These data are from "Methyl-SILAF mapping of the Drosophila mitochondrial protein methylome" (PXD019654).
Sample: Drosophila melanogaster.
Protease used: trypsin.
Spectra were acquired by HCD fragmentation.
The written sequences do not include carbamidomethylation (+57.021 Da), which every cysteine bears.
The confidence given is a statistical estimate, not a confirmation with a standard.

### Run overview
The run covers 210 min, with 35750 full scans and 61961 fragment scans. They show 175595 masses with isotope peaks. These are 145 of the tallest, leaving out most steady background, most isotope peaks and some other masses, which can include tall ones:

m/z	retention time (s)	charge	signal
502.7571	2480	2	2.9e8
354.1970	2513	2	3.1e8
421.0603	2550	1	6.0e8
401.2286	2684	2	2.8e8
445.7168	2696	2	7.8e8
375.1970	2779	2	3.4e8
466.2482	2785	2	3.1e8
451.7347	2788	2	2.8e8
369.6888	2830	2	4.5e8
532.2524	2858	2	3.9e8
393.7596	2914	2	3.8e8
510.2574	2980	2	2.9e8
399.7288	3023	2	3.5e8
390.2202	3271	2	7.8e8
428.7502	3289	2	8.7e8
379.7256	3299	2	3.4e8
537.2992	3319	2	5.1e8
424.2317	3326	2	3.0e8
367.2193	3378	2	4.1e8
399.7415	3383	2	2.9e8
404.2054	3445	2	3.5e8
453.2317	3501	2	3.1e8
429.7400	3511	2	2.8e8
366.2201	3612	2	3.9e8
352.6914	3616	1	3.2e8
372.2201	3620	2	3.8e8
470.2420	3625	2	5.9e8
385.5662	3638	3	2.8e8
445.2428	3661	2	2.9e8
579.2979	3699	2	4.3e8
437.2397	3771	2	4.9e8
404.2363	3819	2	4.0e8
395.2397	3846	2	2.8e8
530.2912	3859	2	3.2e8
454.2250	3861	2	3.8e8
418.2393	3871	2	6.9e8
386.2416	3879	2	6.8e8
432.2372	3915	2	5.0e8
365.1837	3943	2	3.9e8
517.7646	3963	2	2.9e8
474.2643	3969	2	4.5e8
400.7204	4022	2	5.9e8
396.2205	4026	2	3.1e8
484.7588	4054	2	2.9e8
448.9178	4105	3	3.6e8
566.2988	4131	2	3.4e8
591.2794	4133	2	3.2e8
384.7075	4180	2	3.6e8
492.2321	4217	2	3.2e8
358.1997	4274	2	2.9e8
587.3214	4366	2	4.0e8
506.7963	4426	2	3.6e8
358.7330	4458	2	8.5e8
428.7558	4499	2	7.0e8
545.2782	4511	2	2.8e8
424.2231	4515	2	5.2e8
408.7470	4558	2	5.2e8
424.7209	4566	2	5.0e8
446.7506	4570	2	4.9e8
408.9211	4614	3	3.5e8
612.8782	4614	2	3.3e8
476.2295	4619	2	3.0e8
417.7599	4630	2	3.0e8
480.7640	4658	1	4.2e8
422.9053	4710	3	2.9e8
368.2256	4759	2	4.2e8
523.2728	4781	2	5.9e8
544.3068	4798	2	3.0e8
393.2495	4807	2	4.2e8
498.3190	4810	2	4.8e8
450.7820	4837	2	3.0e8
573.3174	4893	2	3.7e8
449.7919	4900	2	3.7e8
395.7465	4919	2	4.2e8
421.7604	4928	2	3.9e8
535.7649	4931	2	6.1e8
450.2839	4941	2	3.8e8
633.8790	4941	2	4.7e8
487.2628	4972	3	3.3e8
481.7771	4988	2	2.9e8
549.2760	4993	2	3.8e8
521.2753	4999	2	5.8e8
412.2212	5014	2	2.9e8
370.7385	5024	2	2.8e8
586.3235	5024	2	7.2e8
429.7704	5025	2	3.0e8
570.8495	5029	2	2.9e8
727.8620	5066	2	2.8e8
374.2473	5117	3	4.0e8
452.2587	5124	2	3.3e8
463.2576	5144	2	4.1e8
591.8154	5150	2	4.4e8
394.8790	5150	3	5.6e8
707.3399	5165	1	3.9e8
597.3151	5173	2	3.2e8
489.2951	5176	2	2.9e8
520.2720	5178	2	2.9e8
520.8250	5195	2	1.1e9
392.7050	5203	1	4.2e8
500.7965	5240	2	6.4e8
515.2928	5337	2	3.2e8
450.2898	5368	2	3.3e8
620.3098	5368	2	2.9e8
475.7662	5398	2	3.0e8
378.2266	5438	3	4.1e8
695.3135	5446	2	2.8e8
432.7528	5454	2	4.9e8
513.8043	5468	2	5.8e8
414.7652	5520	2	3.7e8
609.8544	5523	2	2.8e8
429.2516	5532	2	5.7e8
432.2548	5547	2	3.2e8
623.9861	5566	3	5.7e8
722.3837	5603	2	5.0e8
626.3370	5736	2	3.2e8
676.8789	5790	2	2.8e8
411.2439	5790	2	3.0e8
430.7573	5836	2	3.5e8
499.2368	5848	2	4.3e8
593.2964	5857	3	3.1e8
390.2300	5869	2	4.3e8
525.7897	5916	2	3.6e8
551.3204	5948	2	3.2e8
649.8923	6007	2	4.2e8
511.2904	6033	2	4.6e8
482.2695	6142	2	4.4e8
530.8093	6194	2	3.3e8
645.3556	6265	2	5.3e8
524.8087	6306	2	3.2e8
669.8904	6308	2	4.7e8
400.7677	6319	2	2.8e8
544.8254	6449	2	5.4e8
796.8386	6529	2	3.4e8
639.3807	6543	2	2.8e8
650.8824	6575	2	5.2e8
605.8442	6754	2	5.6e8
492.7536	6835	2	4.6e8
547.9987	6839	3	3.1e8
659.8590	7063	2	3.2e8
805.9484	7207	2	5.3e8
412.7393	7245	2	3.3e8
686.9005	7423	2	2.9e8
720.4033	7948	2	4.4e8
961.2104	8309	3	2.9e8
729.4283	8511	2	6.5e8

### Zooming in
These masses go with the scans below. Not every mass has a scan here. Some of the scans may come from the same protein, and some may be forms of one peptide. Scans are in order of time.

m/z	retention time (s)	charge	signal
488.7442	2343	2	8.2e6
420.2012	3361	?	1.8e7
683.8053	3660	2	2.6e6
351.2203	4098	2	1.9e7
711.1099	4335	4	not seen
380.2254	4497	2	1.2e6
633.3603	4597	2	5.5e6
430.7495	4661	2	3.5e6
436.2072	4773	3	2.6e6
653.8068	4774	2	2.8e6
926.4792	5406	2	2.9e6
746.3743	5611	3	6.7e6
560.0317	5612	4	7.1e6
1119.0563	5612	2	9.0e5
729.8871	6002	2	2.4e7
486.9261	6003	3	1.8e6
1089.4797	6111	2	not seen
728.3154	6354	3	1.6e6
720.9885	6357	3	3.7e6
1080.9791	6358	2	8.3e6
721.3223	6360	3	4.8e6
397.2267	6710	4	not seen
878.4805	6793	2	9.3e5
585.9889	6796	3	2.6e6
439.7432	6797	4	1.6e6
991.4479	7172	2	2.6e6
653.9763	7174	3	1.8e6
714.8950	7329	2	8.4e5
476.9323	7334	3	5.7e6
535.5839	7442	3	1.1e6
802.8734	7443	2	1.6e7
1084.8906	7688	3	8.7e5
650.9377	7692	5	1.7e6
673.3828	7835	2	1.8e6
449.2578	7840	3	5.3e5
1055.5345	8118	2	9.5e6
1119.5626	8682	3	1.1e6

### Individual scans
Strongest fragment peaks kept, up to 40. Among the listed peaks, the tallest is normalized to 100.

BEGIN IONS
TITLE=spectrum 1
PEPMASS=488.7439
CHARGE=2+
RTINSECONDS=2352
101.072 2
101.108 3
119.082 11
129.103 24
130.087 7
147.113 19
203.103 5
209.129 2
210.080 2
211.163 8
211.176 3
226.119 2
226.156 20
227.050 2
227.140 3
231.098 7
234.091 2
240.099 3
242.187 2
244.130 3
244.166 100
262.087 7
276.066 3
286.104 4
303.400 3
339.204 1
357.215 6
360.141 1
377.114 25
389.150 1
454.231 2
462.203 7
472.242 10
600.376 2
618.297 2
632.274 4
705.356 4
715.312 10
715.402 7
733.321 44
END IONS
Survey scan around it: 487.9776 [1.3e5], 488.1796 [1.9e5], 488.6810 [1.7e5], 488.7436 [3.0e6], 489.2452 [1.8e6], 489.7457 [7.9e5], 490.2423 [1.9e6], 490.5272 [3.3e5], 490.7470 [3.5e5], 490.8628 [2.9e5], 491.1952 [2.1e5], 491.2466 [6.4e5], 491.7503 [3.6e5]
Match: TCDIKDPK
Assignment confidence: confident, 99%
Lower-ranked matches: none found
From: Electron transfer flavoprotein-ubiquinone oxidoreductase (Etf-QO, Q7JWF1)
Labelled peaks: 147.113 [y1] | 244.166 [y2] | 600.376 [y5] | 715.402 [y6] | 262.087 [b2] | 377.114 [b3] | 618.297 [b5] | 733.321 [b6] | 129.103 [y1-H2O] | 130.087 [y1-NH3] | 226.156 [y2-H2O] | 227.140 [y2-NH3] | 715.312 [b6-H2O] | 234.091 [a2] | 242.187 [int(IK)] | 244.130 [int(KD)] | 276.066 [int(CD)] | 357.215 [int(DIK)] | 389.150 [int(CDI)] | 472.242 [int(DIKD)] | 101.108 [immonium K]

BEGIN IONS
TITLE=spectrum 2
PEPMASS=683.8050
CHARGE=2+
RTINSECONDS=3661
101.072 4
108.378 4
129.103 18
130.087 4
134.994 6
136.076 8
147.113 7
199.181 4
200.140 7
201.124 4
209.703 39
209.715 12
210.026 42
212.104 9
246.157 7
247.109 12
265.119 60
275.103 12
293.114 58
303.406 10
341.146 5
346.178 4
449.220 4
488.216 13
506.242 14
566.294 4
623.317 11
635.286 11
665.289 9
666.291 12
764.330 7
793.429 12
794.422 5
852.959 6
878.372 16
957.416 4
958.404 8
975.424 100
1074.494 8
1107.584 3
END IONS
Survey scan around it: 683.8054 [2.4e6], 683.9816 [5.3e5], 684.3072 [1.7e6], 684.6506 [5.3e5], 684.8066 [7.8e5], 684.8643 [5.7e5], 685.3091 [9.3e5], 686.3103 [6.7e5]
Match: EYVPNEEGGNMK
Assignment confidence: confident, 99%
Lower-ranked matches: none found
From: Electron transfer flavoprotein-ubiquinone oxidoreductase (Etf-QO, Q7JWF1)
Labelled peaks: 147.113 [y1] | 449.220 [y4] | 506.242 [y5] | 635.286 [y6] | 764.330 [y7] | 878.372 [y8] | 488.216 [y9^2+] | 1074.494 [y10] | 293.114 [b2] | 129.103 [y1-H2O] | 130.087 [y1-NH3] | 957.416 [y9-H2O] | 958.404 [y9-NH3] | 275.103 [b2-H2O] | 265.119 [a2] | 212.104 [int(PN)] | 341.146 [int(PNE)] | 136.076 [immonium Y]

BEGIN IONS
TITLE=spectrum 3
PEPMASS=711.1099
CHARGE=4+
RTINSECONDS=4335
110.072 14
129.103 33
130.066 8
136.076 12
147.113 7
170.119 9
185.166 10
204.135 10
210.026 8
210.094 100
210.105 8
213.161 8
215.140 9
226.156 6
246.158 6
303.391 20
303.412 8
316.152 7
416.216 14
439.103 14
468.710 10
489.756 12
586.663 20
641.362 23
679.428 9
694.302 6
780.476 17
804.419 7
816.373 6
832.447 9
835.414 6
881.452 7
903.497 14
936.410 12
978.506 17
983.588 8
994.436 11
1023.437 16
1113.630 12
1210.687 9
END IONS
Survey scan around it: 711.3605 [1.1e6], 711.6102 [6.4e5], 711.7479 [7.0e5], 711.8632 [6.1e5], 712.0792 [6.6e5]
Match: HGPQDHESLKPASSCPPIVYPKPDGK
Assignment confidence: probable, 90%
Lower-ranked matches: none found
From: Electron transfer flavoprotein-ubiquinone oxidoreductase (Etf-QO, Q7JWF1)
Labelled peaks: 147.113 [y1] | 204.135 [y2] | 416.216 [y4] | 641.362 [y6] | 804.419 [y7] | 903.497 [y8] | 1113.630 [y10] | 1210.687 [y11] | 816.373 [b15^2+] | 129.103 [y1-H2O] | 110.072 [immonium H] | 136.076 [immonium Y]

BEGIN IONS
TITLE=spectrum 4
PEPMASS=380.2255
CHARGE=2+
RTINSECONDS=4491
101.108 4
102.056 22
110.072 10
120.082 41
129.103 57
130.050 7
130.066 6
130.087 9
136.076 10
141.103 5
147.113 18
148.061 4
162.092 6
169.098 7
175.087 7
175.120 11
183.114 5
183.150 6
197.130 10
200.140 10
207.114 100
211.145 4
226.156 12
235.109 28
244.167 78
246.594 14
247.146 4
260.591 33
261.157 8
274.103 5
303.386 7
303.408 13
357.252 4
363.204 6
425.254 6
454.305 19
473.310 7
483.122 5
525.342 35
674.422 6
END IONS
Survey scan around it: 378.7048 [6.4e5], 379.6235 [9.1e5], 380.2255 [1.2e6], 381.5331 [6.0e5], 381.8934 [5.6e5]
Match: SFAPLPK
Assignment confidence: confident, 99%
Lower-ranked matches: none found
From: LD43650p (Mtch, Q9V3Y4)
Labelled peaks: 147.113 [y1] | 244.167 [y2] | 357.252 [y3] | 454.305 [y4] | 525.342 [y5] | 235.109 [b2] | 129.103 [y1-H2O] | 130.087 [y1-NH3] | 226.156 [y2-H2O] | 207.114 [a2] | 141.103 [int(AP-CO)] | 169.098 [int(AP)] | 183.150 [int(PL-CO)] | 211.145 [int(PL)] | 101.108 [immonium K] | 120.082 [immonium F]

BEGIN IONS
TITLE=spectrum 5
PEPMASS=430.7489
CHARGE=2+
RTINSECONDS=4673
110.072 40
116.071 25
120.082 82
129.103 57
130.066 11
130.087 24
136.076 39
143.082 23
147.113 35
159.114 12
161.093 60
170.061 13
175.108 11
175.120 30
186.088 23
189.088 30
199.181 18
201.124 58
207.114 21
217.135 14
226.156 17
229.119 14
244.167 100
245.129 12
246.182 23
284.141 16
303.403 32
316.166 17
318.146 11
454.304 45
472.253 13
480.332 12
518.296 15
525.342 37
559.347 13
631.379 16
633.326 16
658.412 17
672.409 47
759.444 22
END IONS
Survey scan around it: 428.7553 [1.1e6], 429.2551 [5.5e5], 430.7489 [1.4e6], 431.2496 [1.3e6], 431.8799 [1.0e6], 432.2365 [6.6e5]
Against scan 4, this peptide measures about 101.05 Da heavier. Recurring here: that scan's y1, y2, y4 and y5.
Match: TSFAPLPK
Assignment confidence: confident, 99%
Lower-ranked matches: none found
From: LD43650p (Mtch, Q9V3Y4)
Labelled peaks: 147.113 [y1] | 244.167 [y2] | 454.304 [y4] | 525.342 [y5] | 672.409 [y6] | 759.444 [y7] | 189.088 [b2] | 129.103 [y1-H2O] | 130.087 [y1-NH3] | 226.156 [y2-H2O] | 318.146 [b3-H2O] | 161.093 [a2] | 316.166 [int(FAP)] | 120.082 [immonium F]

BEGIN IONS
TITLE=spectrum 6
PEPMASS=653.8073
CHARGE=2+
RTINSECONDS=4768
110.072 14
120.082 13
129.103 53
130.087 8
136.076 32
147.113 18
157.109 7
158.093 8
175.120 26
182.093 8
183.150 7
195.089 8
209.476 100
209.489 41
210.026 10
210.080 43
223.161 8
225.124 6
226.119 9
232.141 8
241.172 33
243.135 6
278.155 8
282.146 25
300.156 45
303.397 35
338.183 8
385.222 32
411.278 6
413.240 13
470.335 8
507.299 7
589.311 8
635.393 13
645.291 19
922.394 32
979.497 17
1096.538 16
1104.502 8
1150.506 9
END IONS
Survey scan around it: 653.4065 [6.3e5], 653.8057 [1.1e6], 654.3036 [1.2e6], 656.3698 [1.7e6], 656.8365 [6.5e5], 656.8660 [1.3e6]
Match: RIDGFYGCYR
Assignment confidence: confident, 99%
Lower-ranked matches: none found
From: LD43650p (Mtch, Q9V3Y4)
Labelled peaks: 175.120 [y1] | 338.183 [y2] | 922.394 [y7] | 1150.506 [y9] | 385.222 [b3] | 589.311 [b5] | 157.109 [y1-H2O] | 158.093 [y1-NH3] | 645.291 [precursor-NH3^2+] | 120.082 [immonium F] | 136.076 [immonium Y]

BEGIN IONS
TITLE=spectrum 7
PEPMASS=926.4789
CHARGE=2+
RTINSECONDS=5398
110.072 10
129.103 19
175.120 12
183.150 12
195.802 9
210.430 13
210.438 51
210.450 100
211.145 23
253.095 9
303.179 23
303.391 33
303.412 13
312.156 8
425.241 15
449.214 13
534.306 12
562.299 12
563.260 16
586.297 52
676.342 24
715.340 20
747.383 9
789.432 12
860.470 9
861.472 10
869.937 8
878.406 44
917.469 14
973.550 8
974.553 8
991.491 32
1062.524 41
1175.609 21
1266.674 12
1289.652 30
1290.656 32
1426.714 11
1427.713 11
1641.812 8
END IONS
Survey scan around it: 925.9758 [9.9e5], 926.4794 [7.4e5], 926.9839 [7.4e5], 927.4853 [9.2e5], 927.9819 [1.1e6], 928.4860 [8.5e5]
Match: IPVDHNLALYEGPEQR picked at isotope +1
Assignment confidence: confident, 99%
Lower-ranked matches: none found
From: Electron transfer flavoprotein-ubiquinone oxidoreductase (Etf-QO, Q7JWF1)
Labelled peaks: 175.120 [y1] | 303.179 [y2] | 586.297 [y5] | 715.340 [y6] | 878.406 [y7] | 991.491 [y8] | 1062.524 [y9] | 1175.609 [y10] | 1289.652 [y11] | 1426.714 [y12] | 211.145 [b2] | 425.241 [b4] | 562.299 [b5] | 676.342 [b6] | 789.432 [b7] | 860.470 [b8] | 973.550 [b9] | 183.150 [a2] | 534.306 [a5] | 917.469 [precursor-NH3^2+] | 253.095 [int(DH)] | 312.156 [int(PVD)] | 449.214 [int(PVDH)] | 563.260 [int(PVDHN)] | 110.072 [immonium H] | 861.472 [b8 isotope] | 974.553 [b9 isotope] | 1290.656 [y11 isotope] | 1427.713 [y12 isotope]

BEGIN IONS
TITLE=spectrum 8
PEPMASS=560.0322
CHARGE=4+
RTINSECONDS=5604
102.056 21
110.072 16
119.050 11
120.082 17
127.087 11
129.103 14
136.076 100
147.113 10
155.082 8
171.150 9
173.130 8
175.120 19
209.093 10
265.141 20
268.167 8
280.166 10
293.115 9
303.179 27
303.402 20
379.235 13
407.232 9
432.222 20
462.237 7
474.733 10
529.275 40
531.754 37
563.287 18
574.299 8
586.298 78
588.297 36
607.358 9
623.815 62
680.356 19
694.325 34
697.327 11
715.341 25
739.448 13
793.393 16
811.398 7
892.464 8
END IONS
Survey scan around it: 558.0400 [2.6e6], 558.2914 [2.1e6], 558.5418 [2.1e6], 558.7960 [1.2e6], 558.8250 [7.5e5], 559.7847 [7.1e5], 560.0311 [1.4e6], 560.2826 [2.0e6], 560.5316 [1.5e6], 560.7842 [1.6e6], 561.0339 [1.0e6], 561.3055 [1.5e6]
Match: DDRIPVDHNLALYEGPEQR
Assignment confidence: confident, 99%
Lower-ranked matches: none found
From: Electron transfer flavoprotein-ubiquinone oxidoreductase (Etf-QO, Q7JWF1)
Labelled peaks: 175.120 [y1] | 303.179 [y2] | 432.222 [y3] | 529.275 [y4] | 265.141 [y4^2+] | 586.298 [y5] | 715.341 [y6] | 811.398 [b7] | 474.733 [b8^2+] | 531.754 [b9^2+] | 588.297 [b10^2+] | 623.815 [b11^2+] | 680.356 [b12^2+] | 697.327 [y6-H2O] | 793.393 [b7-H2O] | 127.087 [int(GP-CO)] | 155.082 [int(GP)] | 293.115 [int(YE)] | 102.056 [immonium E] | 110.072 [immonium H] | 136.076 [immonium Y]

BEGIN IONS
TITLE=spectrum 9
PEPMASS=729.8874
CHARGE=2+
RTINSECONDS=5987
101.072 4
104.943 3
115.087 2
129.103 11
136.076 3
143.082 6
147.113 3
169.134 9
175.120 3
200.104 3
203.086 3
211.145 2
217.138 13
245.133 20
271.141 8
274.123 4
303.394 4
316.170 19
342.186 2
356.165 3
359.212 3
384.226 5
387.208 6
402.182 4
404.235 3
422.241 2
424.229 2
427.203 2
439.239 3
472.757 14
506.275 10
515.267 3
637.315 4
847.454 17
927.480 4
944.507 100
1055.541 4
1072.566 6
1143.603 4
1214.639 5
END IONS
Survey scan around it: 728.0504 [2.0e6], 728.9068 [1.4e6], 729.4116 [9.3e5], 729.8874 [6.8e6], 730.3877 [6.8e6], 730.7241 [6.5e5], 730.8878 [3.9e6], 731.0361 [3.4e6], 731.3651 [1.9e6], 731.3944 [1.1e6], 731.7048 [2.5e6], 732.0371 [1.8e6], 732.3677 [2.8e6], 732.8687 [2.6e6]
Match: LMAAQPPIMPAYR
Assignment confidence: confident, 99%
Lower-ranked matches: none found
From: LD43650p (Mtch, Q9V3Y4)
Labelled peaks: 175.120 [y1] | 506.275 [y4] | 637.315 [y5] | 847.454 [y7] | 424.229 [y7^2+] | 944.507 [y8] | 472.757 [y8^2+] | 1072.566 [y9] | 1143.603 [y10] | 1214.639 [y11] | 245.133 [b2] | 316.170 [b3] | 387.208 [b4] | 515.267 [b5] | 927.480 [y8-NH3] | 1055.541 [y9-NH3] | 217.138 [a2] | 359.212 [a4] | 115.087 [int(AA-CO)] | 143.082 [int(AA)] | 200.104 [int(AQ)] | 203.086 [int(MA)] | 211.145 [int(PI)] | 271.141 [int(AAQ)] | 274.123 [int(MAA)] | 342.186 [int(PIM)] | 402.182 [int(MAAQ)] | 439.239 [int(PPIM)] | 101.072 [immonium Q] | 136.076 [immonium Y]

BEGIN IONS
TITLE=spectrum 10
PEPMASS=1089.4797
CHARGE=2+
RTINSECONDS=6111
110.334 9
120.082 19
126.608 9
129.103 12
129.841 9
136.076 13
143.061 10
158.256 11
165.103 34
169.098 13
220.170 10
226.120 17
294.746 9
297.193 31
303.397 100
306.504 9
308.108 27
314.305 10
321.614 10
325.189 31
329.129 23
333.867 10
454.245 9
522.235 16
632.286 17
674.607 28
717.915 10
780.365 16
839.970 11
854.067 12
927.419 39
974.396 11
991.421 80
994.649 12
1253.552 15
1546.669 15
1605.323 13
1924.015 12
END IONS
Match: FCPAGVYEYVPNEEGGNM(ox)K picked at isotope +1
Assignment confidence: probable, 90%
Lower-ranked matches: none found
From: Electron transfer flavoprotein-ubiquinone oxidoreductase (Etf-QO, Q7JWF1)
Labelled peaks: 522.235 [y5] | 991.421 [y9] | 1253.552 [y11] | 308.108 [b2] | 632.286 [b6] | 129.103 [y1-H2O] | 927.419 [y9-CH4SO] | 974.396 [y9-NH3] | 226.120 [int(PAG)] | 325.189 [int(PAGV)] | 329.129 [int(CPA)] | 120.082 [immonium F] | 136.076 [immonium Y]

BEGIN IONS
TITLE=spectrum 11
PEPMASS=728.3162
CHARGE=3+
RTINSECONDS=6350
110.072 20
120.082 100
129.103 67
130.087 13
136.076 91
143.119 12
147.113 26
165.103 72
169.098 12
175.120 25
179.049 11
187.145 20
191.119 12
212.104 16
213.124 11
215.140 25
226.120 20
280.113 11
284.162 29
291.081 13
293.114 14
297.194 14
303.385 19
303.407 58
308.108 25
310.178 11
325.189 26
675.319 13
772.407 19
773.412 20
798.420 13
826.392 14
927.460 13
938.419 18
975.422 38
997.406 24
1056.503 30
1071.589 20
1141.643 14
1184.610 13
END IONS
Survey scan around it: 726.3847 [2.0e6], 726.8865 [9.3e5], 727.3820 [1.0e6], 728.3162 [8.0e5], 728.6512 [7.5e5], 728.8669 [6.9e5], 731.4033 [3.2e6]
Match: FCPAGVYEYVPNEEGGNMK, carrying a sodium ion in place of a proton (+21.982 Da) at an undetermined site
Assignment confidence: possible, 40%
Lower-ranked matches: none found
From: Electron transfer flavoprotein-ubiquinone oxidoreductase (Etf-QO, Q7JWF1), if the peptide is right
Labelled peaks: 147.113 [y1] | 975.422 [y9] | 938.419 [y17^2+] | 308.108 [b2] | 129.103 [y1-H2O] | 130.087 [y1-NH3] | 280.113 [a2] | 226.120 [int(PAG)] | 325.189 [int(PAGV)] | 120.082 [immonium F] | 136.076 [immonium Y]

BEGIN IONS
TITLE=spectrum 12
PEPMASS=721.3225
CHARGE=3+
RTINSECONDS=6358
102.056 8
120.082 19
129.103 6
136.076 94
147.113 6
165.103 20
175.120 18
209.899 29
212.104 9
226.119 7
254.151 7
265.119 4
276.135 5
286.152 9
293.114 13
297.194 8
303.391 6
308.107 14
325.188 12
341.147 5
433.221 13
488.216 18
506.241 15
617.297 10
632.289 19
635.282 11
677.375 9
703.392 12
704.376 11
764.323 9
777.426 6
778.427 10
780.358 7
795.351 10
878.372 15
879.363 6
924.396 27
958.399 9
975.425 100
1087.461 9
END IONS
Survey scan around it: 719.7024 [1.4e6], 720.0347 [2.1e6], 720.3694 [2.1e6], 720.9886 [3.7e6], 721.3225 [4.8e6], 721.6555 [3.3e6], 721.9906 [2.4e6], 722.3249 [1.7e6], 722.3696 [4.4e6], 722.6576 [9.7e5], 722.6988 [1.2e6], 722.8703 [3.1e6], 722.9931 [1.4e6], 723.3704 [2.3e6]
Match: FCPAGVYEYVPNEEGGNMK picked at isotope +1
Assignment confidence: confident, 99%
Lower-ranked matches: none found
From: Electron transfer flavoprotein-ubiquinone oxidoreductase (Etf-QO, Q7JWF1)
Labelled peaks: 147.113 [y1] | 506.241 [y5] | 635.282 [y6] | 764.323 [y7] | 878.372 [y8] | 975.425 [y9] | 488.216 [y9^2+] | 308.107 [b2] | 632.289 [b6] | 795.351 [b7] | 924.396 [b8] | 1087.461 [b9] | 129.103 [y1-H2O] | 958.399 [y9-NH3] | 212.104 [int(PN)] | 226.119 [int(PAG)] | 265.119 [int(YE-CO)] | 293.114 [int(YE)] | 325.188 [int(PAGV)] | 341.147 [int(PNE)] | 617.297 [int(PAGVYE)] | 102.056 [immonium E] | 120.082 [immonium F] | 136.076 [immonium Y]

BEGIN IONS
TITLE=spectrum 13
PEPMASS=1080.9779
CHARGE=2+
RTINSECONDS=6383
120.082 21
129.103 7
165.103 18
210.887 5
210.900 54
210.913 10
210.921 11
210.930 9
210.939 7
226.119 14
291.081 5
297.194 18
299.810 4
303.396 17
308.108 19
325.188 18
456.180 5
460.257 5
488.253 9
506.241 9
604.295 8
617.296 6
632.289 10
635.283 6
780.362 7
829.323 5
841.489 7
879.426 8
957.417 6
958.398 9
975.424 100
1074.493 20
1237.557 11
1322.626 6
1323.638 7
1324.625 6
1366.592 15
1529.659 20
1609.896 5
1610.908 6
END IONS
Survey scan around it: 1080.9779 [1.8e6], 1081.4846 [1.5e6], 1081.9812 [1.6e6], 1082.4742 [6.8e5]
Relative to scan 2, the neutral mass is about 794.35 Da heavier. The peaks in common include scan 2's y5, y6 and y10.
Match: FCPAGVYEYVPNEEGGNMK
Assignment confidence: probable, 90%
Lower-ranked matches: none found
From: Electron transfer flavoprotein-ubiquinone oxidoreductase (Etf-QO, Q7JWF1)
Labelled peaks: 506.241 [y5] | 635.283 [y6] | 975.424 [y9] | 1074.493 [y10] | 1237.557 [y11] | 1366.592 [y12] | 1529.659 [y13] | 308.108 [b2] | 632.289 [b6] | 129.103 [y1-H2O] | 957.417 [y9-H2O] | 958.398 [y9-NH3] | 604.295 [a6] | 226.119 [int(PAG)] | 325.188 [int(PAGV)] | 456.180 [int(YEY)] | 488.253 [int(PAGVY)] | 617.296 [int(PAGVYE)] | 120.082 [immonium F]

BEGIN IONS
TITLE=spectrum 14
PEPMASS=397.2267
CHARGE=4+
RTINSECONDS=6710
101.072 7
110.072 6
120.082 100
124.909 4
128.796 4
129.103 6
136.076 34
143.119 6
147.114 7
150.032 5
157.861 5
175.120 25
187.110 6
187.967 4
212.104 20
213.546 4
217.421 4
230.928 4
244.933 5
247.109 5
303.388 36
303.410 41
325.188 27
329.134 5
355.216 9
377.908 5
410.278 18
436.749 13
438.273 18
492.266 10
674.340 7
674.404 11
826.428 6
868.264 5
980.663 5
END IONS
Match: LPNIFQYAGHIRR picked at isotope +1
Assignment confidence: probable, 85%
Lower-ranked matches: none found
From: LD43650p (Mtch, Q9V3Y4)
Labelled peaks: 175.120 [y1] | 355.216 [y6^2+] | 436.749 [y7^2+] | 325.188 [b3] | 438.273 [b4] | 492.266 [y8-NH3^2+] | 410.278 [a4] | 212.104 [int(PN)] | 101.072 [immonium Q] | 110.072 [immonium H] | 120.082 [immonium F] | 136.076 [immonium Y]

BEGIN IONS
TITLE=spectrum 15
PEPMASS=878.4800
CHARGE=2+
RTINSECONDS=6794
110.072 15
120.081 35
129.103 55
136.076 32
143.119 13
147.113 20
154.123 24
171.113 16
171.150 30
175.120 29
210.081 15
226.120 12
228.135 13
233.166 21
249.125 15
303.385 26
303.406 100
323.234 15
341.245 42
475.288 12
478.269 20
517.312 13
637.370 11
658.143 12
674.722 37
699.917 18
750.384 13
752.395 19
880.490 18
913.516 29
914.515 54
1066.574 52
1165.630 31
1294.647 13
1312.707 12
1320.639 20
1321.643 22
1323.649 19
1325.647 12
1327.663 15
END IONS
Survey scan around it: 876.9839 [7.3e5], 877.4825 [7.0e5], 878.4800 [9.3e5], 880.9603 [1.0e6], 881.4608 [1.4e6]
Match: IKDSFVWKDLYSVR
Assignment confidence: probable, 90%
Lower-ranked matches: KIDSFVWKDLYSVR [unlikely, 5%]
Two adjacent residues could be the other way round.
From: Electron transfer flavoprotein-ubiquinone oxidoreductase (Etf-QO, Q7JWF1)
Labelled peaks, assuming the first: 175.120 [y1] | 637.370 [y5] | 752.395 [y6] | 880.490 [y7] | 1066.574 [y8] | 1165.630 [y9] | 1312.707 [y10] | 120.081 [immonium F] | 136.076 [immonium Y]

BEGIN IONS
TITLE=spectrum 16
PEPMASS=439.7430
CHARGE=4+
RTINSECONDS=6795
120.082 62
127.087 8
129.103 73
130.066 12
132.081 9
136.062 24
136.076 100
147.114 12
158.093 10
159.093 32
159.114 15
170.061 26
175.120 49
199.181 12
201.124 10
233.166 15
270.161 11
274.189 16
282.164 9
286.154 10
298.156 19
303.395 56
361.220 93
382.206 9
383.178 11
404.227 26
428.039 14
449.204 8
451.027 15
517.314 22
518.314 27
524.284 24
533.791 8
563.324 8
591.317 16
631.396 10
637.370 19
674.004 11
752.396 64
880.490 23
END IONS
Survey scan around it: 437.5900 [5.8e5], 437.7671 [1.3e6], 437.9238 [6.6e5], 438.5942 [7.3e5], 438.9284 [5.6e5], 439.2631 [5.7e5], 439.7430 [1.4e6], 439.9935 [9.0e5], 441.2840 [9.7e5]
The same neutral mass as scan 15, in a different charge state and at about the same time. Recurring here: that scan's y1, y5, y6 and y7.
Match: IKDSFVWKDLYSVR
Assignment confidence: confident, 99%
Lower-ranked matches: none found
From: Electron transfer flavoprotein-ubiquinone oxidoreductase (Etf-QO, Q7JWF1)
Labelled peaks: 175.120 [y1] | 274.189 [y2] | 361.220 [y3] | 524.284 [y4] | 637.370 [y5] | 752.396 [y6] | 880.490 [y7] | 533.791 [y8^2+] | 591.317 [b5] | 158.093 [y1-NH3] | 563.324 [a5] | 286.154 [int(VW)] | 449.204 [int(DSFV)] | 120.082 [immonium F] | 136.076 [immonium Y] | 159.093 [immonium W]

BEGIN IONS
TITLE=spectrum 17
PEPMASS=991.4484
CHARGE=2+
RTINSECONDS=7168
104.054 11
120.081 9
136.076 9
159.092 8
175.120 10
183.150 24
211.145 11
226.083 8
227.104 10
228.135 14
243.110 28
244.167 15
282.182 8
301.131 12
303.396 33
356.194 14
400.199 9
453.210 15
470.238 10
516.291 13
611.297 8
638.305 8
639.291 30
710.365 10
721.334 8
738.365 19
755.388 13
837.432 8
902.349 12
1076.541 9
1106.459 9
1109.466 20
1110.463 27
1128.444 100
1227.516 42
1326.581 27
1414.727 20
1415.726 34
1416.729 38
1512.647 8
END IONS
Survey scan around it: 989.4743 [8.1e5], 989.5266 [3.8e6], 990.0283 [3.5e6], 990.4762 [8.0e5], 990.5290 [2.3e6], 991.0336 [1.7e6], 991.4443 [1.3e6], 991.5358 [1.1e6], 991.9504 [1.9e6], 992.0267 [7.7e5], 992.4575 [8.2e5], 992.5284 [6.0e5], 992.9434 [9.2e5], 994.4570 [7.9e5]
Match: QNINWVVPEGGGGPAYNGM and a sodium ion in place of a proton (+21.982 Da), position not fixed by the fragments
Assignment confidence: possible, 40%
Lower-ranked matches: none found
From: Electron transfer flavoprotein-ubiquinone oxidoreductase (Etf-QO, Q7JWF1), if the peptide is right
Labelled peaks: 1128.444 [y12] | 1227.516 [y13] | 1326.581 [y14] | 243.110 [b2] | 356.194 [b3] | 470.238 [b4] | 755.388 [b6] | 226.083 [b2-NH3] | 453.210 [b4-NH3] | 638.305 [b5-H2O] | 639.291 [b5-NH3] | 738.365 [b6-NH3] | 837.432 [b7-NH3] | 228.135 [int(NI)] | 301.131 [int(NW)] | 400.199 [int(NWV)] | 104.054 [immonium M] | 136.076 [immonium Y] | 159.092 [immonium W]

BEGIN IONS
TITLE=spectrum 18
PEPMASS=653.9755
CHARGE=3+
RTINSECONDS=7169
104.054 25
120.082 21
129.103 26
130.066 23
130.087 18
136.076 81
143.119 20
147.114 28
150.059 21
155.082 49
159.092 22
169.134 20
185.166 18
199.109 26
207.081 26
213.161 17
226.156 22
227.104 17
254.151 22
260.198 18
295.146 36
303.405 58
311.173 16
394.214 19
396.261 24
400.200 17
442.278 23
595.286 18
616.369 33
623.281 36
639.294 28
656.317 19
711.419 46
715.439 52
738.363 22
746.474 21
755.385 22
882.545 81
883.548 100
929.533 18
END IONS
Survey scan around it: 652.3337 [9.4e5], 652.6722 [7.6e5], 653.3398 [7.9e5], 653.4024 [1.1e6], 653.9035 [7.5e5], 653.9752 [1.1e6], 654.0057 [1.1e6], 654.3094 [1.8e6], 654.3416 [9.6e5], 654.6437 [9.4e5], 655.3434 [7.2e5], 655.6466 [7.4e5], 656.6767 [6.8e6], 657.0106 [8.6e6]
Match: QNINWVVPEGGGGPAYNGM
Assignment confidence: possible, 60%
Lower-ranked matches: none found
From: Electron transfer flavoprotein-ubiquinone oxidoreductase (Etf-QO, Q7JWF1), if the peptide is right
Labelled peaks: 150.059 [y1] | 207.081 [y2] | 656.317 [b5] | 755.385 [b6] | 639.294 [b5-NH3] | 738.363 [b6-NH3] | 400.200 [int(NWV)] | 104.054 [immonium M] | 136.076 [immonium Y] | 159.092 [immonium W]

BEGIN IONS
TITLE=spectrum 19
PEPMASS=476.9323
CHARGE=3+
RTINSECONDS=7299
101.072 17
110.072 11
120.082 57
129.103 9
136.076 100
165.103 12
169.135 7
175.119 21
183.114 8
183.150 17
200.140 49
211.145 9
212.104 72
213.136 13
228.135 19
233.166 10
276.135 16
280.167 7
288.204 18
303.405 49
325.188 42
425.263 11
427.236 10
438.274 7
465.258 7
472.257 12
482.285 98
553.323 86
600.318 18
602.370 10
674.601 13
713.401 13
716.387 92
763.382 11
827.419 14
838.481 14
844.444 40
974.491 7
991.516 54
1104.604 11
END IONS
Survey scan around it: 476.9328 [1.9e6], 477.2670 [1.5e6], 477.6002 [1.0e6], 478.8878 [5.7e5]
Match: LPNIFQYAGHIR
Assignment confidence: confident, 99%
Lower-ranked matches: none found
From: LD43650p (Mtch, Q9V3Y4)
Labelled peaks: 175.119 [y1] | 288.204 [y2] | 425.263 [y3] | 213.136 [y3^2+] | 482.285 [y4] | 553.323 [y5] | 716.387 [y6] | 844.444 [y7] | 991.516 [y8] | 1104.604 [y9] | 211.145 [b2] | 325.188 [b3] | 438.274 [b4] | 713.401 [b6] | 465.258 [y4-NH3] | 827.419 [y7-NH3] | 974.491 [y8-NH3] | 183.150 [a2] | 200.140 [int(NI-CO)] | 212.104 [int(PN)] | 228.135 [int(NI)] | 276.135 [int(FQ)] | 472.257 [int(PNIF)] | 600.318 [int(PNIFQ)] | 763.382 [int(PNIFQY)] | 101.072 [immonium Q] | 110.072 [immonium H] | 120.082 [immonium F] | 136.076 [immonium Y]

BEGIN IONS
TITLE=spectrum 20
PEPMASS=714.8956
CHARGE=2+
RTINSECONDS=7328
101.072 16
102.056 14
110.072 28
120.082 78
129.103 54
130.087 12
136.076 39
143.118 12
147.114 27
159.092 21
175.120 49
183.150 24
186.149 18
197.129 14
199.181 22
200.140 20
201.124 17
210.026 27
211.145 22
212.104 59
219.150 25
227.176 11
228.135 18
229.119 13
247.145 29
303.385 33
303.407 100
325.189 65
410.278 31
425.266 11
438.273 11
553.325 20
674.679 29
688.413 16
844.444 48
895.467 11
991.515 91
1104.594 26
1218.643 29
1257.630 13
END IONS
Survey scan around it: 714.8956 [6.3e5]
The same neutral mass as scan 19, in a different charge state and at about the same time. Recurring here: that scan's b3, b4, y1, y3, y5, y7, y8 and y9.
Match: LPNIFQYAGHIR
Assignment confidence: confident, 99%
Lower-ranked matches: none found
From: LD43650p (Mtch, Q9V3Y4)
Labelled peaks: 175.120 [y1] | 425.266 [y3] | 553.325 [y5] | 844.444 [y7] | 991.515 [y8] | 1104.594 [y9] | 1218.643 [y10] | 211.145 [b2] | 325.189 [b3] | 438.273 [b4] | 183.150 [a2] | 410.278 [a4] | 200.140 [int(NI-CO)] | 212.104 [int(PN)] | 228.135 [int(NI)] | 101.072 [immonium Q] | 110.072 [immonium H] | 120.082 [immonium F] | 136.076 [immonium Y]

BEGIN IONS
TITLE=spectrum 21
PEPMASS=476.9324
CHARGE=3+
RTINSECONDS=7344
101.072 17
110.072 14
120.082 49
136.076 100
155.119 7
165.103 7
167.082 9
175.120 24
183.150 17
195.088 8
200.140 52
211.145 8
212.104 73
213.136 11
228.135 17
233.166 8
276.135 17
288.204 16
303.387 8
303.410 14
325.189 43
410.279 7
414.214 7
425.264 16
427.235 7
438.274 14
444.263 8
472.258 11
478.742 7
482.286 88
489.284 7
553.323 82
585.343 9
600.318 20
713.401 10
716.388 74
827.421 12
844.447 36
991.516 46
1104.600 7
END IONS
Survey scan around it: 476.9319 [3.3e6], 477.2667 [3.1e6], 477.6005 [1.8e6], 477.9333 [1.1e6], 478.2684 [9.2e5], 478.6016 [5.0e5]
The same precursor as scan 19. Recurring here: scan 19's y3, y3^2+, y4, y5, y6, y7, y8 and y9.
Match: LPNIFQYAGHIR
Assignment confidence: confident, 99%
Lower-ranked matches: none found
From: LD43650p (Mtch, Q9V3Y4)
Labelled peaks: 175.120 [y1] | 288.204 [y2] | 425.264 [y3] | 213.136 [y3^2+] | 482.286 [y4] | 553.323 [y5] | 716.388 [y6] | 844.447 [y7] | 991.516 [y8] | 1104.600 [y9] | 211.145 [b2] | 325.189 [b3] | 438.274 [b4] | 585.343 [b5] | 713.401 [b6] | 827.421 [y7-NH3] | 414.214 [y7-NH3^2+] | 183.150 [a2] | 410.279 [a4] | 195.088 [int(GH)] | 200.140 [int(NI-CO)] | 212.104 [int(PN)] | 228.135 [int(NI)] | 276.135 [int(FQ)] | 472.258 [int(PNIF)] | 600.318 [int(PNIFQ)] | 101.072 [immonium Q] | 110.072 [immonium H] | 120.082 [immonium F] | 136.076 [immonium Y]

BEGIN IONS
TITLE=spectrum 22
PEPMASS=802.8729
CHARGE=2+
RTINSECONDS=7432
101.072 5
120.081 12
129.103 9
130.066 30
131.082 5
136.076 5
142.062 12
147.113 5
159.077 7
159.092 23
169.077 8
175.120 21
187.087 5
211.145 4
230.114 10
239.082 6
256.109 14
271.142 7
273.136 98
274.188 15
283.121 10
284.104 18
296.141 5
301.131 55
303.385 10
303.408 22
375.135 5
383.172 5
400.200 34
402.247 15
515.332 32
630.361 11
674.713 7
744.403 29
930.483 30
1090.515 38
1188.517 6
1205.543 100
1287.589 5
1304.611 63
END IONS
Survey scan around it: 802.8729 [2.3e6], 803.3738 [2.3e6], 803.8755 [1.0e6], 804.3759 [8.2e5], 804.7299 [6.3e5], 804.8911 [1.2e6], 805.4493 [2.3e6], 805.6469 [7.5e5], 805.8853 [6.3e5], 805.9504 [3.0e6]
Match: NWVDCWNDLQVR
Assignment confidence: confident, 99%
Lower-ranked matches: none found
From: LD43650p (Mtch, Q9V3Y4)
Labelled peaks: 175.120 [y1] | 274.188 [y2] | 402.247 [y3] | 515.332 [y4] | 630.361 [y5] | 744.403 [y6] | 930.483 [y7] | 1090.515 [y8] | 1205.543 [y9] | 1304.611 [y10] | 301.131 [b2] | 400.200 [b3] | 1188.517 [y9-NH3] | 1287.589 [y10-NH3] | 283.121 [b2-H2O] | 284.104 [b2-NH3] | 383.172 [b3-NH3] | 273.136 [a2] | 375.135 [int(VDC)] | 101.072 [immonium Q] | 159.092 [immonium W]

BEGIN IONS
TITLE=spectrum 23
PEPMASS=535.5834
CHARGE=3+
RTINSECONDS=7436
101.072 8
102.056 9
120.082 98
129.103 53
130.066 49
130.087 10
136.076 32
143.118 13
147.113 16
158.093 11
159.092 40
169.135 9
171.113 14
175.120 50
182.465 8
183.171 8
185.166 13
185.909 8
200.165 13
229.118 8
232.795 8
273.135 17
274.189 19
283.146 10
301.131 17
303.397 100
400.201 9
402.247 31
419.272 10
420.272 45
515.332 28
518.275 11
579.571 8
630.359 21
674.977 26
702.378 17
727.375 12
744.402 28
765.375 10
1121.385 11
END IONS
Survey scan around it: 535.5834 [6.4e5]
Same neutral mass as scan 22, in a different charge state and at about the same time. Recurring here: scan 22's b2, b3, y1, y2, y3, y4, y5 and y6.
Match: NWVDCWNDLQVR
Assignment confidence: confident, 99%
Lower-ranked matches: none found
From: LD43650p (Mtch, Q9V3Y4)
Labelled peaks: 175.120 [y1] | 274.189 [y2] | 402.247 [y3] | 515.332 [y4] | 630.359 [y5] | 744.402 [y6] | 301.131 [b2] | 400.201 [b3] | 158.093 [y1-NH3] | 727.375 [y6-NH3] | 273.135 [a2] | 101.072 [immonium Q] | 159.092 [immonium W]

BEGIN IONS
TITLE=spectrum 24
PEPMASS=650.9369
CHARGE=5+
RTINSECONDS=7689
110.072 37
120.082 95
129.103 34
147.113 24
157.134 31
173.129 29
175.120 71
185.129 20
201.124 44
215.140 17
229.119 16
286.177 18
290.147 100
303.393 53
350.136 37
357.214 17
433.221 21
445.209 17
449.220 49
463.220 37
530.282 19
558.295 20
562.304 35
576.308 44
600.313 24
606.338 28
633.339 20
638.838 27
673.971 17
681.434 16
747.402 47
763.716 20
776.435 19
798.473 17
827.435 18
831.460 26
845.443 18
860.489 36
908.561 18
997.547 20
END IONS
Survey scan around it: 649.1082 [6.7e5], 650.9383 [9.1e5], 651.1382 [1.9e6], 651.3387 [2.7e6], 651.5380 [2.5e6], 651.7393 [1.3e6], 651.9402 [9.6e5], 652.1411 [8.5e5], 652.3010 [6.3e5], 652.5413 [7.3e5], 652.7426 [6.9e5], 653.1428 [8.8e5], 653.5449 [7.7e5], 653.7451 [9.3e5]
Match: ISFDLLSSVALTGTNHEGDQPAHLTLKDDR
Assignment confidence: probable, 90%
Lower-ranked matches: none found
From: Electron transfer flavoprotein-ubiquinone oxidoreductase (Etf-QO, Q7JWF1)
Labelled peaks: 175.120 [y1] | 290.147 [y2] | 747.402 [y6] | 860.489 [y7] | 997.547 [y8] | 763.716 [y21^3+] | 201.124 [b2] | 463.220 [b4] | 576.308 [b5] | 638.838 [y11-NH3^2+] | 445.209 [b4-H2O] | 558.295 [b5-H2O] | 845.443 [b8-H2O] | 173.129 [a2] | 157.134 [int(AL-CO)] | 185.129 [int(AL)] | 215.140 [int(LT)] | 229.119 [int(DL)] | 286.177 [int(ALT)] | 350.136 [int(SFD)] | 357.214 [int(LKD)] | 110.072 [immonium H] | 120.082 [immonium F]

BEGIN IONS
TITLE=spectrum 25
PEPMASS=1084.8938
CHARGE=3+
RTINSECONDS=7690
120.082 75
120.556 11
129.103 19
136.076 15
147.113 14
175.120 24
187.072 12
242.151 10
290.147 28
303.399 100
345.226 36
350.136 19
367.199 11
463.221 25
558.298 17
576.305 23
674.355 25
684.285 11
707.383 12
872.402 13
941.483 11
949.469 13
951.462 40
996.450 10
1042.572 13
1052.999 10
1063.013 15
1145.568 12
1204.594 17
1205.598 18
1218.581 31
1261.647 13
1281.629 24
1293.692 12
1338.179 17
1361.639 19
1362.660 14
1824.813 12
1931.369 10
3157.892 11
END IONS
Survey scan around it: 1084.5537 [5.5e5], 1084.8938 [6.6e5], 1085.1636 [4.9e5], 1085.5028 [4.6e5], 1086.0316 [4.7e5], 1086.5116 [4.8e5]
Match: ISFDLLSSVALTGTNHEGDQPAHLTLKDDR picked at isotope +2
Assignment confidence: possible, 60%
Lower-ranked matches: none found
From: Electron transfer flavoprotein-ubiquinone oxidoreductase (Etf-QO, Q7JWF1), if the peptide is right
Labelled peaks: 175.120 [y1] | 290.147 [y2] | 1293.692 [y11] | 1052.999 [y19^2+] | 1281.629 [y24^2+] | 1338.179 [y25^2+] | 463.221 [b4] | 576.305 [b5] | 558.298 [b5-H2O] | 350.136 [int(SFD)] | 120.082 [immonium F]

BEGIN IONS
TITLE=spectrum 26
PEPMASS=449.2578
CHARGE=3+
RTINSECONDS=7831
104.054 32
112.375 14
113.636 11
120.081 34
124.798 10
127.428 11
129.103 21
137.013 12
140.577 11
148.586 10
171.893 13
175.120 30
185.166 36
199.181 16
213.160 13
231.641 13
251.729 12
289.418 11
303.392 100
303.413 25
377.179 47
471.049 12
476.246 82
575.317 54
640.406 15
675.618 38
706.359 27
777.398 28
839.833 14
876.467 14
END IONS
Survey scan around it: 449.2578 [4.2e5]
Match: LVGSLVAMVVSDR
Assignment confidence: confident, 99%
Lower-ranked matches: none found
From: LD43650p (Mtch, Q9V3Y4)
Labelled peaks: 175.120 [y1] | 377.179 [y3] | 476.246 [y4] | 575.317 [y5] | 706.359 [y6] | 777.398 [y7] | 876.467 [y8] | 213.160 [b2] | 640.406 [b7] | 185.166 [a2] | 104.054 [immonium M]

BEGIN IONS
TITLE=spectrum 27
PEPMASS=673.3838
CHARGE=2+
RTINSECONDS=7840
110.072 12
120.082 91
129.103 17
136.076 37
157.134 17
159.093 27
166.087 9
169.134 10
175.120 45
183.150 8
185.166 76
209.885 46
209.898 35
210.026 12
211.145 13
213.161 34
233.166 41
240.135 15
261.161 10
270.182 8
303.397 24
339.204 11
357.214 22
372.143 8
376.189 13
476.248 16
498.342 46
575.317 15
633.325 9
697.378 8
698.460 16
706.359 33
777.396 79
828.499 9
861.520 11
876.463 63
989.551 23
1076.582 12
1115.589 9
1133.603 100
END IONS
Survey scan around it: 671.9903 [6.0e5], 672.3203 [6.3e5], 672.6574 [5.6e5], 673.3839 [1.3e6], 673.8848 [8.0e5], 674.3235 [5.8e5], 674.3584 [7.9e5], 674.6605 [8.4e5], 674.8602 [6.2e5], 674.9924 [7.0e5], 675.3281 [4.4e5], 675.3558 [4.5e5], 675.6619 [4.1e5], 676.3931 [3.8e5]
The same neutral mass as scan 26, in a different charge state and at about the same time. Shared peaks include scan 26's b2, y1, y4, y5, y6, y7 and y8.
Match: LVGSLVAMVVSDR
Assignment confidence: confident, 99%
Lower-ranked matches: none found
From: LD43650p (Mtch, Q9V3Y4)
Labelled peaks: 175.120 [y1] | 476.248 [y4] | 575.317 [y5] | 706.359 [y6] | 777.396 [y7] | 876.463 [y8] | 989.551 [y9] | 1076.582 [y10] | 1133.603 [y11] | 213.161 [b2] | 270.182 [b3] | 357.214 [b4] | 1115.589 [y11-H2O] | 339.204 [b4-H2O] | 185.166 [a2]

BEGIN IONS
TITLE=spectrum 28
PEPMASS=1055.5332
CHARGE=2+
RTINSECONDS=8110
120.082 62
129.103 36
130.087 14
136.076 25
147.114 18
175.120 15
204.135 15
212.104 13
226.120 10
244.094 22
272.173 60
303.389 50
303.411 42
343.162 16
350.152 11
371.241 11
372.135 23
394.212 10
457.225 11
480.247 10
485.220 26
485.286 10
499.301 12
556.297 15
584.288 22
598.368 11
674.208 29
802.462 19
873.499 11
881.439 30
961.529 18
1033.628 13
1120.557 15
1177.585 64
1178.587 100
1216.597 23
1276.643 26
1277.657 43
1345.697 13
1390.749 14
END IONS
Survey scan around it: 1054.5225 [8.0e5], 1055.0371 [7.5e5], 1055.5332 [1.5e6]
Match: LSFPGGCLVGCSAGFLNVPR picked at isotope +2
Assignment confidence: confident, 99%
Lower-ranked matches: none found
From: Electron transfer flavoprotein-ubiquinone oxidoreductase (Etf-QO, Q7JWF1)
Labelled peaks: 175.120 [y1] | 272.173 [y2] | 371.241 [y3] | 485.286 [y4] | 598.368 [y5] | 802.462 [y7] | 873.499 [y8] | 1120.557 [y10] | 1177.585 [y11] | 1276.643 [y12] | 212.104 [int(PGG)] | 372.135 [int(PGGC)] | 485.220 [int(PGGCL)] | 584.288 [int(PGGCLV)] | 120.082 [immonium F] | 1178.587 [y11 isotope] | 1277.657 [y12 isotope]

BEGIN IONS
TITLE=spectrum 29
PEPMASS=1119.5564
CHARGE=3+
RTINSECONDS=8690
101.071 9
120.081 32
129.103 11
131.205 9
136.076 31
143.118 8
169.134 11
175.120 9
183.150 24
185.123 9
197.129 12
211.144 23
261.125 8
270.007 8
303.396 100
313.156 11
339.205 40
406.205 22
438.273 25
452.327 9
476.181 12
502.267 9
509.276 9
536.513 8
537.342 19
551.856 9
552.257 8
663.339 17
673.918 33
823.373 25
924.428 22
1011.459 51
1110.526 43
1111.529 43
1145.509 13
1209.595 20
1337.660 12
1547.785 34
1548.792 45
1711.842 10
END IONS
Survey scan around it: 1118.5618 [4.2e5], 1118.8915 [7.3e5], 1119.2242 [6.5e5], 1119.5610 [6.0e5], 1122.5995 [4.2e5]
Match: QYN(deam)SGFTQFAVSSLLYPLQVVSTCSAVSGSR picked at isotope +2
Assignment confidence: possible, 50%
Lower-ranked matches: QYNSGFTQ(deam)FAVSSLLYPLQVVSTCSAVSGSR picked at isotope +2 [unlikely, 25%]; Q(deam)YNSGFTQFAVSSLLYPLQVVSTCSAVSGSR picked at isotope +2 [unlikely, 10%]
From: LD43650p (Mtch, Q9V3Y4)
Labelled peaks, assuming the first: 175.120 [y1] | 406.205 [y4] | 663.339 [y7] | 823.373 [y8] | 924.428 [y9] | 1011.459 [y10] | 1110.526 [y11] | 1209.595 [y12] | 1337.660 [y13] | 1547.785 [y15] | 1145.509 [b10] | 476.181 [b4-H2O] | 101.071 [a1] | 183.150 [int(PL-CO)] | 211.144 [int(PL)] | 261.125 [int(YP)] | 339.205 [int(PLQ)] | 438.273 [int(PLQV)] | 502.267 [int(YPLQ)] | 537.342 [int(PLQVV)] | 120.081 [immonium F] | 136.076 [immonium Y] | 1111.529 [y11 isotope] | 1548.792 [y15 isotope]

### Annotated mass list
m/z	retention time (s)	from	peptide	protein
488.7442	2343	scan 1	TCDIKDPK	Etf-QO
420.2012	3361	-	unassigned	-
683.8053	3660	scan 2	EYVPNEEGGNMK	Etf-QO
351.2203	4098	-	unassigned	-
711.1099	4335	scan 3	HGPQDHESLKPASSCPPIVYPKPDGK	Etf-QO
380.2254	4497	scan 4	SFAPLPK	Mtch
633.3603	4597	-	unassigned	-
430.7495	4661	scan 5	TSFAPLPK	Mtch
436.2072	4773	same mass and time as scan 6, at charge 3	RIDGFYGCYR	Mtch
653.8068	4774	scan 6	RIDGFYGCYR	Mtch
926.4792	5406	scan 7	IPVDHNLALYEGPEQR picked at isotope +1	Etf-QO
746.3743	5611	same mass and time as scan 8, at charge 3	DDRIPVDHNLALYEGPEQR	Etf-QO
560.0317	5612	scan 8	DDRIPVDHNLALYEGPEQR	Etf-QO
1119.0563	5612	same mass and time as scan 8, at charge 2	DDRIPVDHNLALYEGPEQR	Etf-QO
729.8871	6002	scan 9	LMAAQPPIMPAYR	Mtch
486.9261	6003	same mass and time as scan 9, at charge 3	LMAAQPPIMPAYR	Mtch
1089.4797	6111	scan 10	FCPAGVYEYVPNEEGGNM(ox)K picked at isotope +1	Etf-QO
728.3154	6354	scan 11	FCPAGVYEYVPNEEGGNMK and a sodium ion in place of a proton (+21.982 Da), position not fixed by the fragments (only a guess)	Etf-QO, if the peptide is right
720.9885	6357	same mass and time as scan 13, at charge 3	FCPAGVYEYVPNEEGGNMK	Etf-QO
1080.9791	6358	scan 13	FCPAGVYEYVPNEEGGNMK	Etf-QO
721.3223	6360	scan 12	FCPAGVYEYVPNEEGGNMK picked at isotope +1	Etf-QO
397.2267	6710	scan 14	LPNIFQYAGHIRR picked at isotope +1	Mtch
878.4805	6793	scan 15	IKDSFVWKDLYSVR	Etf-QO
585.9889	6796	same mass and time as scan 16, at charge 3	IKDSFVWKDLYSVR	Etf-QO
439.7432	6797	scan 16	IKDSFVWKDLYSVR	Etf-QO
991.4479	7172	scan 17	QNINWVVPEGGGGPAYNGM, carrying a sodium ion in place of a proton (+21.982 Da) at an undetermined site (only a guess)	Etf-QO, if the peptide is right
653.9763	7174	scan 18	QNINWVVPEGGGGPAYNGM (uncertain)	Etf-QO, if the peptide is right
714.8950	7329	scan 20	LPNIFQYAGHIR	Mtch
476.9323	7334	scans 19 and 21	LPNIFQYAGHIR	Mtch
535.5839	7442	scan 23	NWVDCWNDLQVR	Mtch
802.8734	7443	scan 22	NWVDCWNDLQVR	Mtch
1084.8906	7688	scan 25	ISFDLLSSVALTGTNHEGDQPAHLTLKDDR picked at isotope +2 (uncertain)	Etf-QO, if the peptide is right
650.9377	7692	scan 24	ISFDLLSSVALTGTNHEGDQPAHLTLKDDR	Etf-QO
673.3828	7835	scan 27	LVGSLVAMVVSDR	Mtch
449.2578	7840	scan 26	LVGSLVAMVVSDR	Mtch
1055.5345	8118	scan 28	LSFPGGCLVGCSAGFLNVPR picked at isotope +2	Etf-QO
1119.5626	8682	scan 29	QYN(deam)SGFTQFAVSSLLYPLQVVSTCSAVSGSR picked at isotope +2 (uncertain)	Mtch

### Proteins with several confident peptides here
- Scans 1, 2, 3, 7, 8, 10, 12, 13, 15, 16, 24 and 28: 9 peptides of Electron transfer flavoprotein-ubiquinone oxidoreductase (Etf-QO, Q7JWF1). These scans cover residues 367-386, 427-440, 475-565 and 578-585 of its 604 residues. Scans 11, 17, 18 and 25 may belong here too.
- Scans 4, 5, 6, 9, 14, 19, 20, 21, 22, 23, 26, 27 and 29: 9 peptides of LD43650p (Mtch, Q9V3Y4). These scans cover residues 64-85, 91-103, 226-281 and 304-311 of its 316 residues.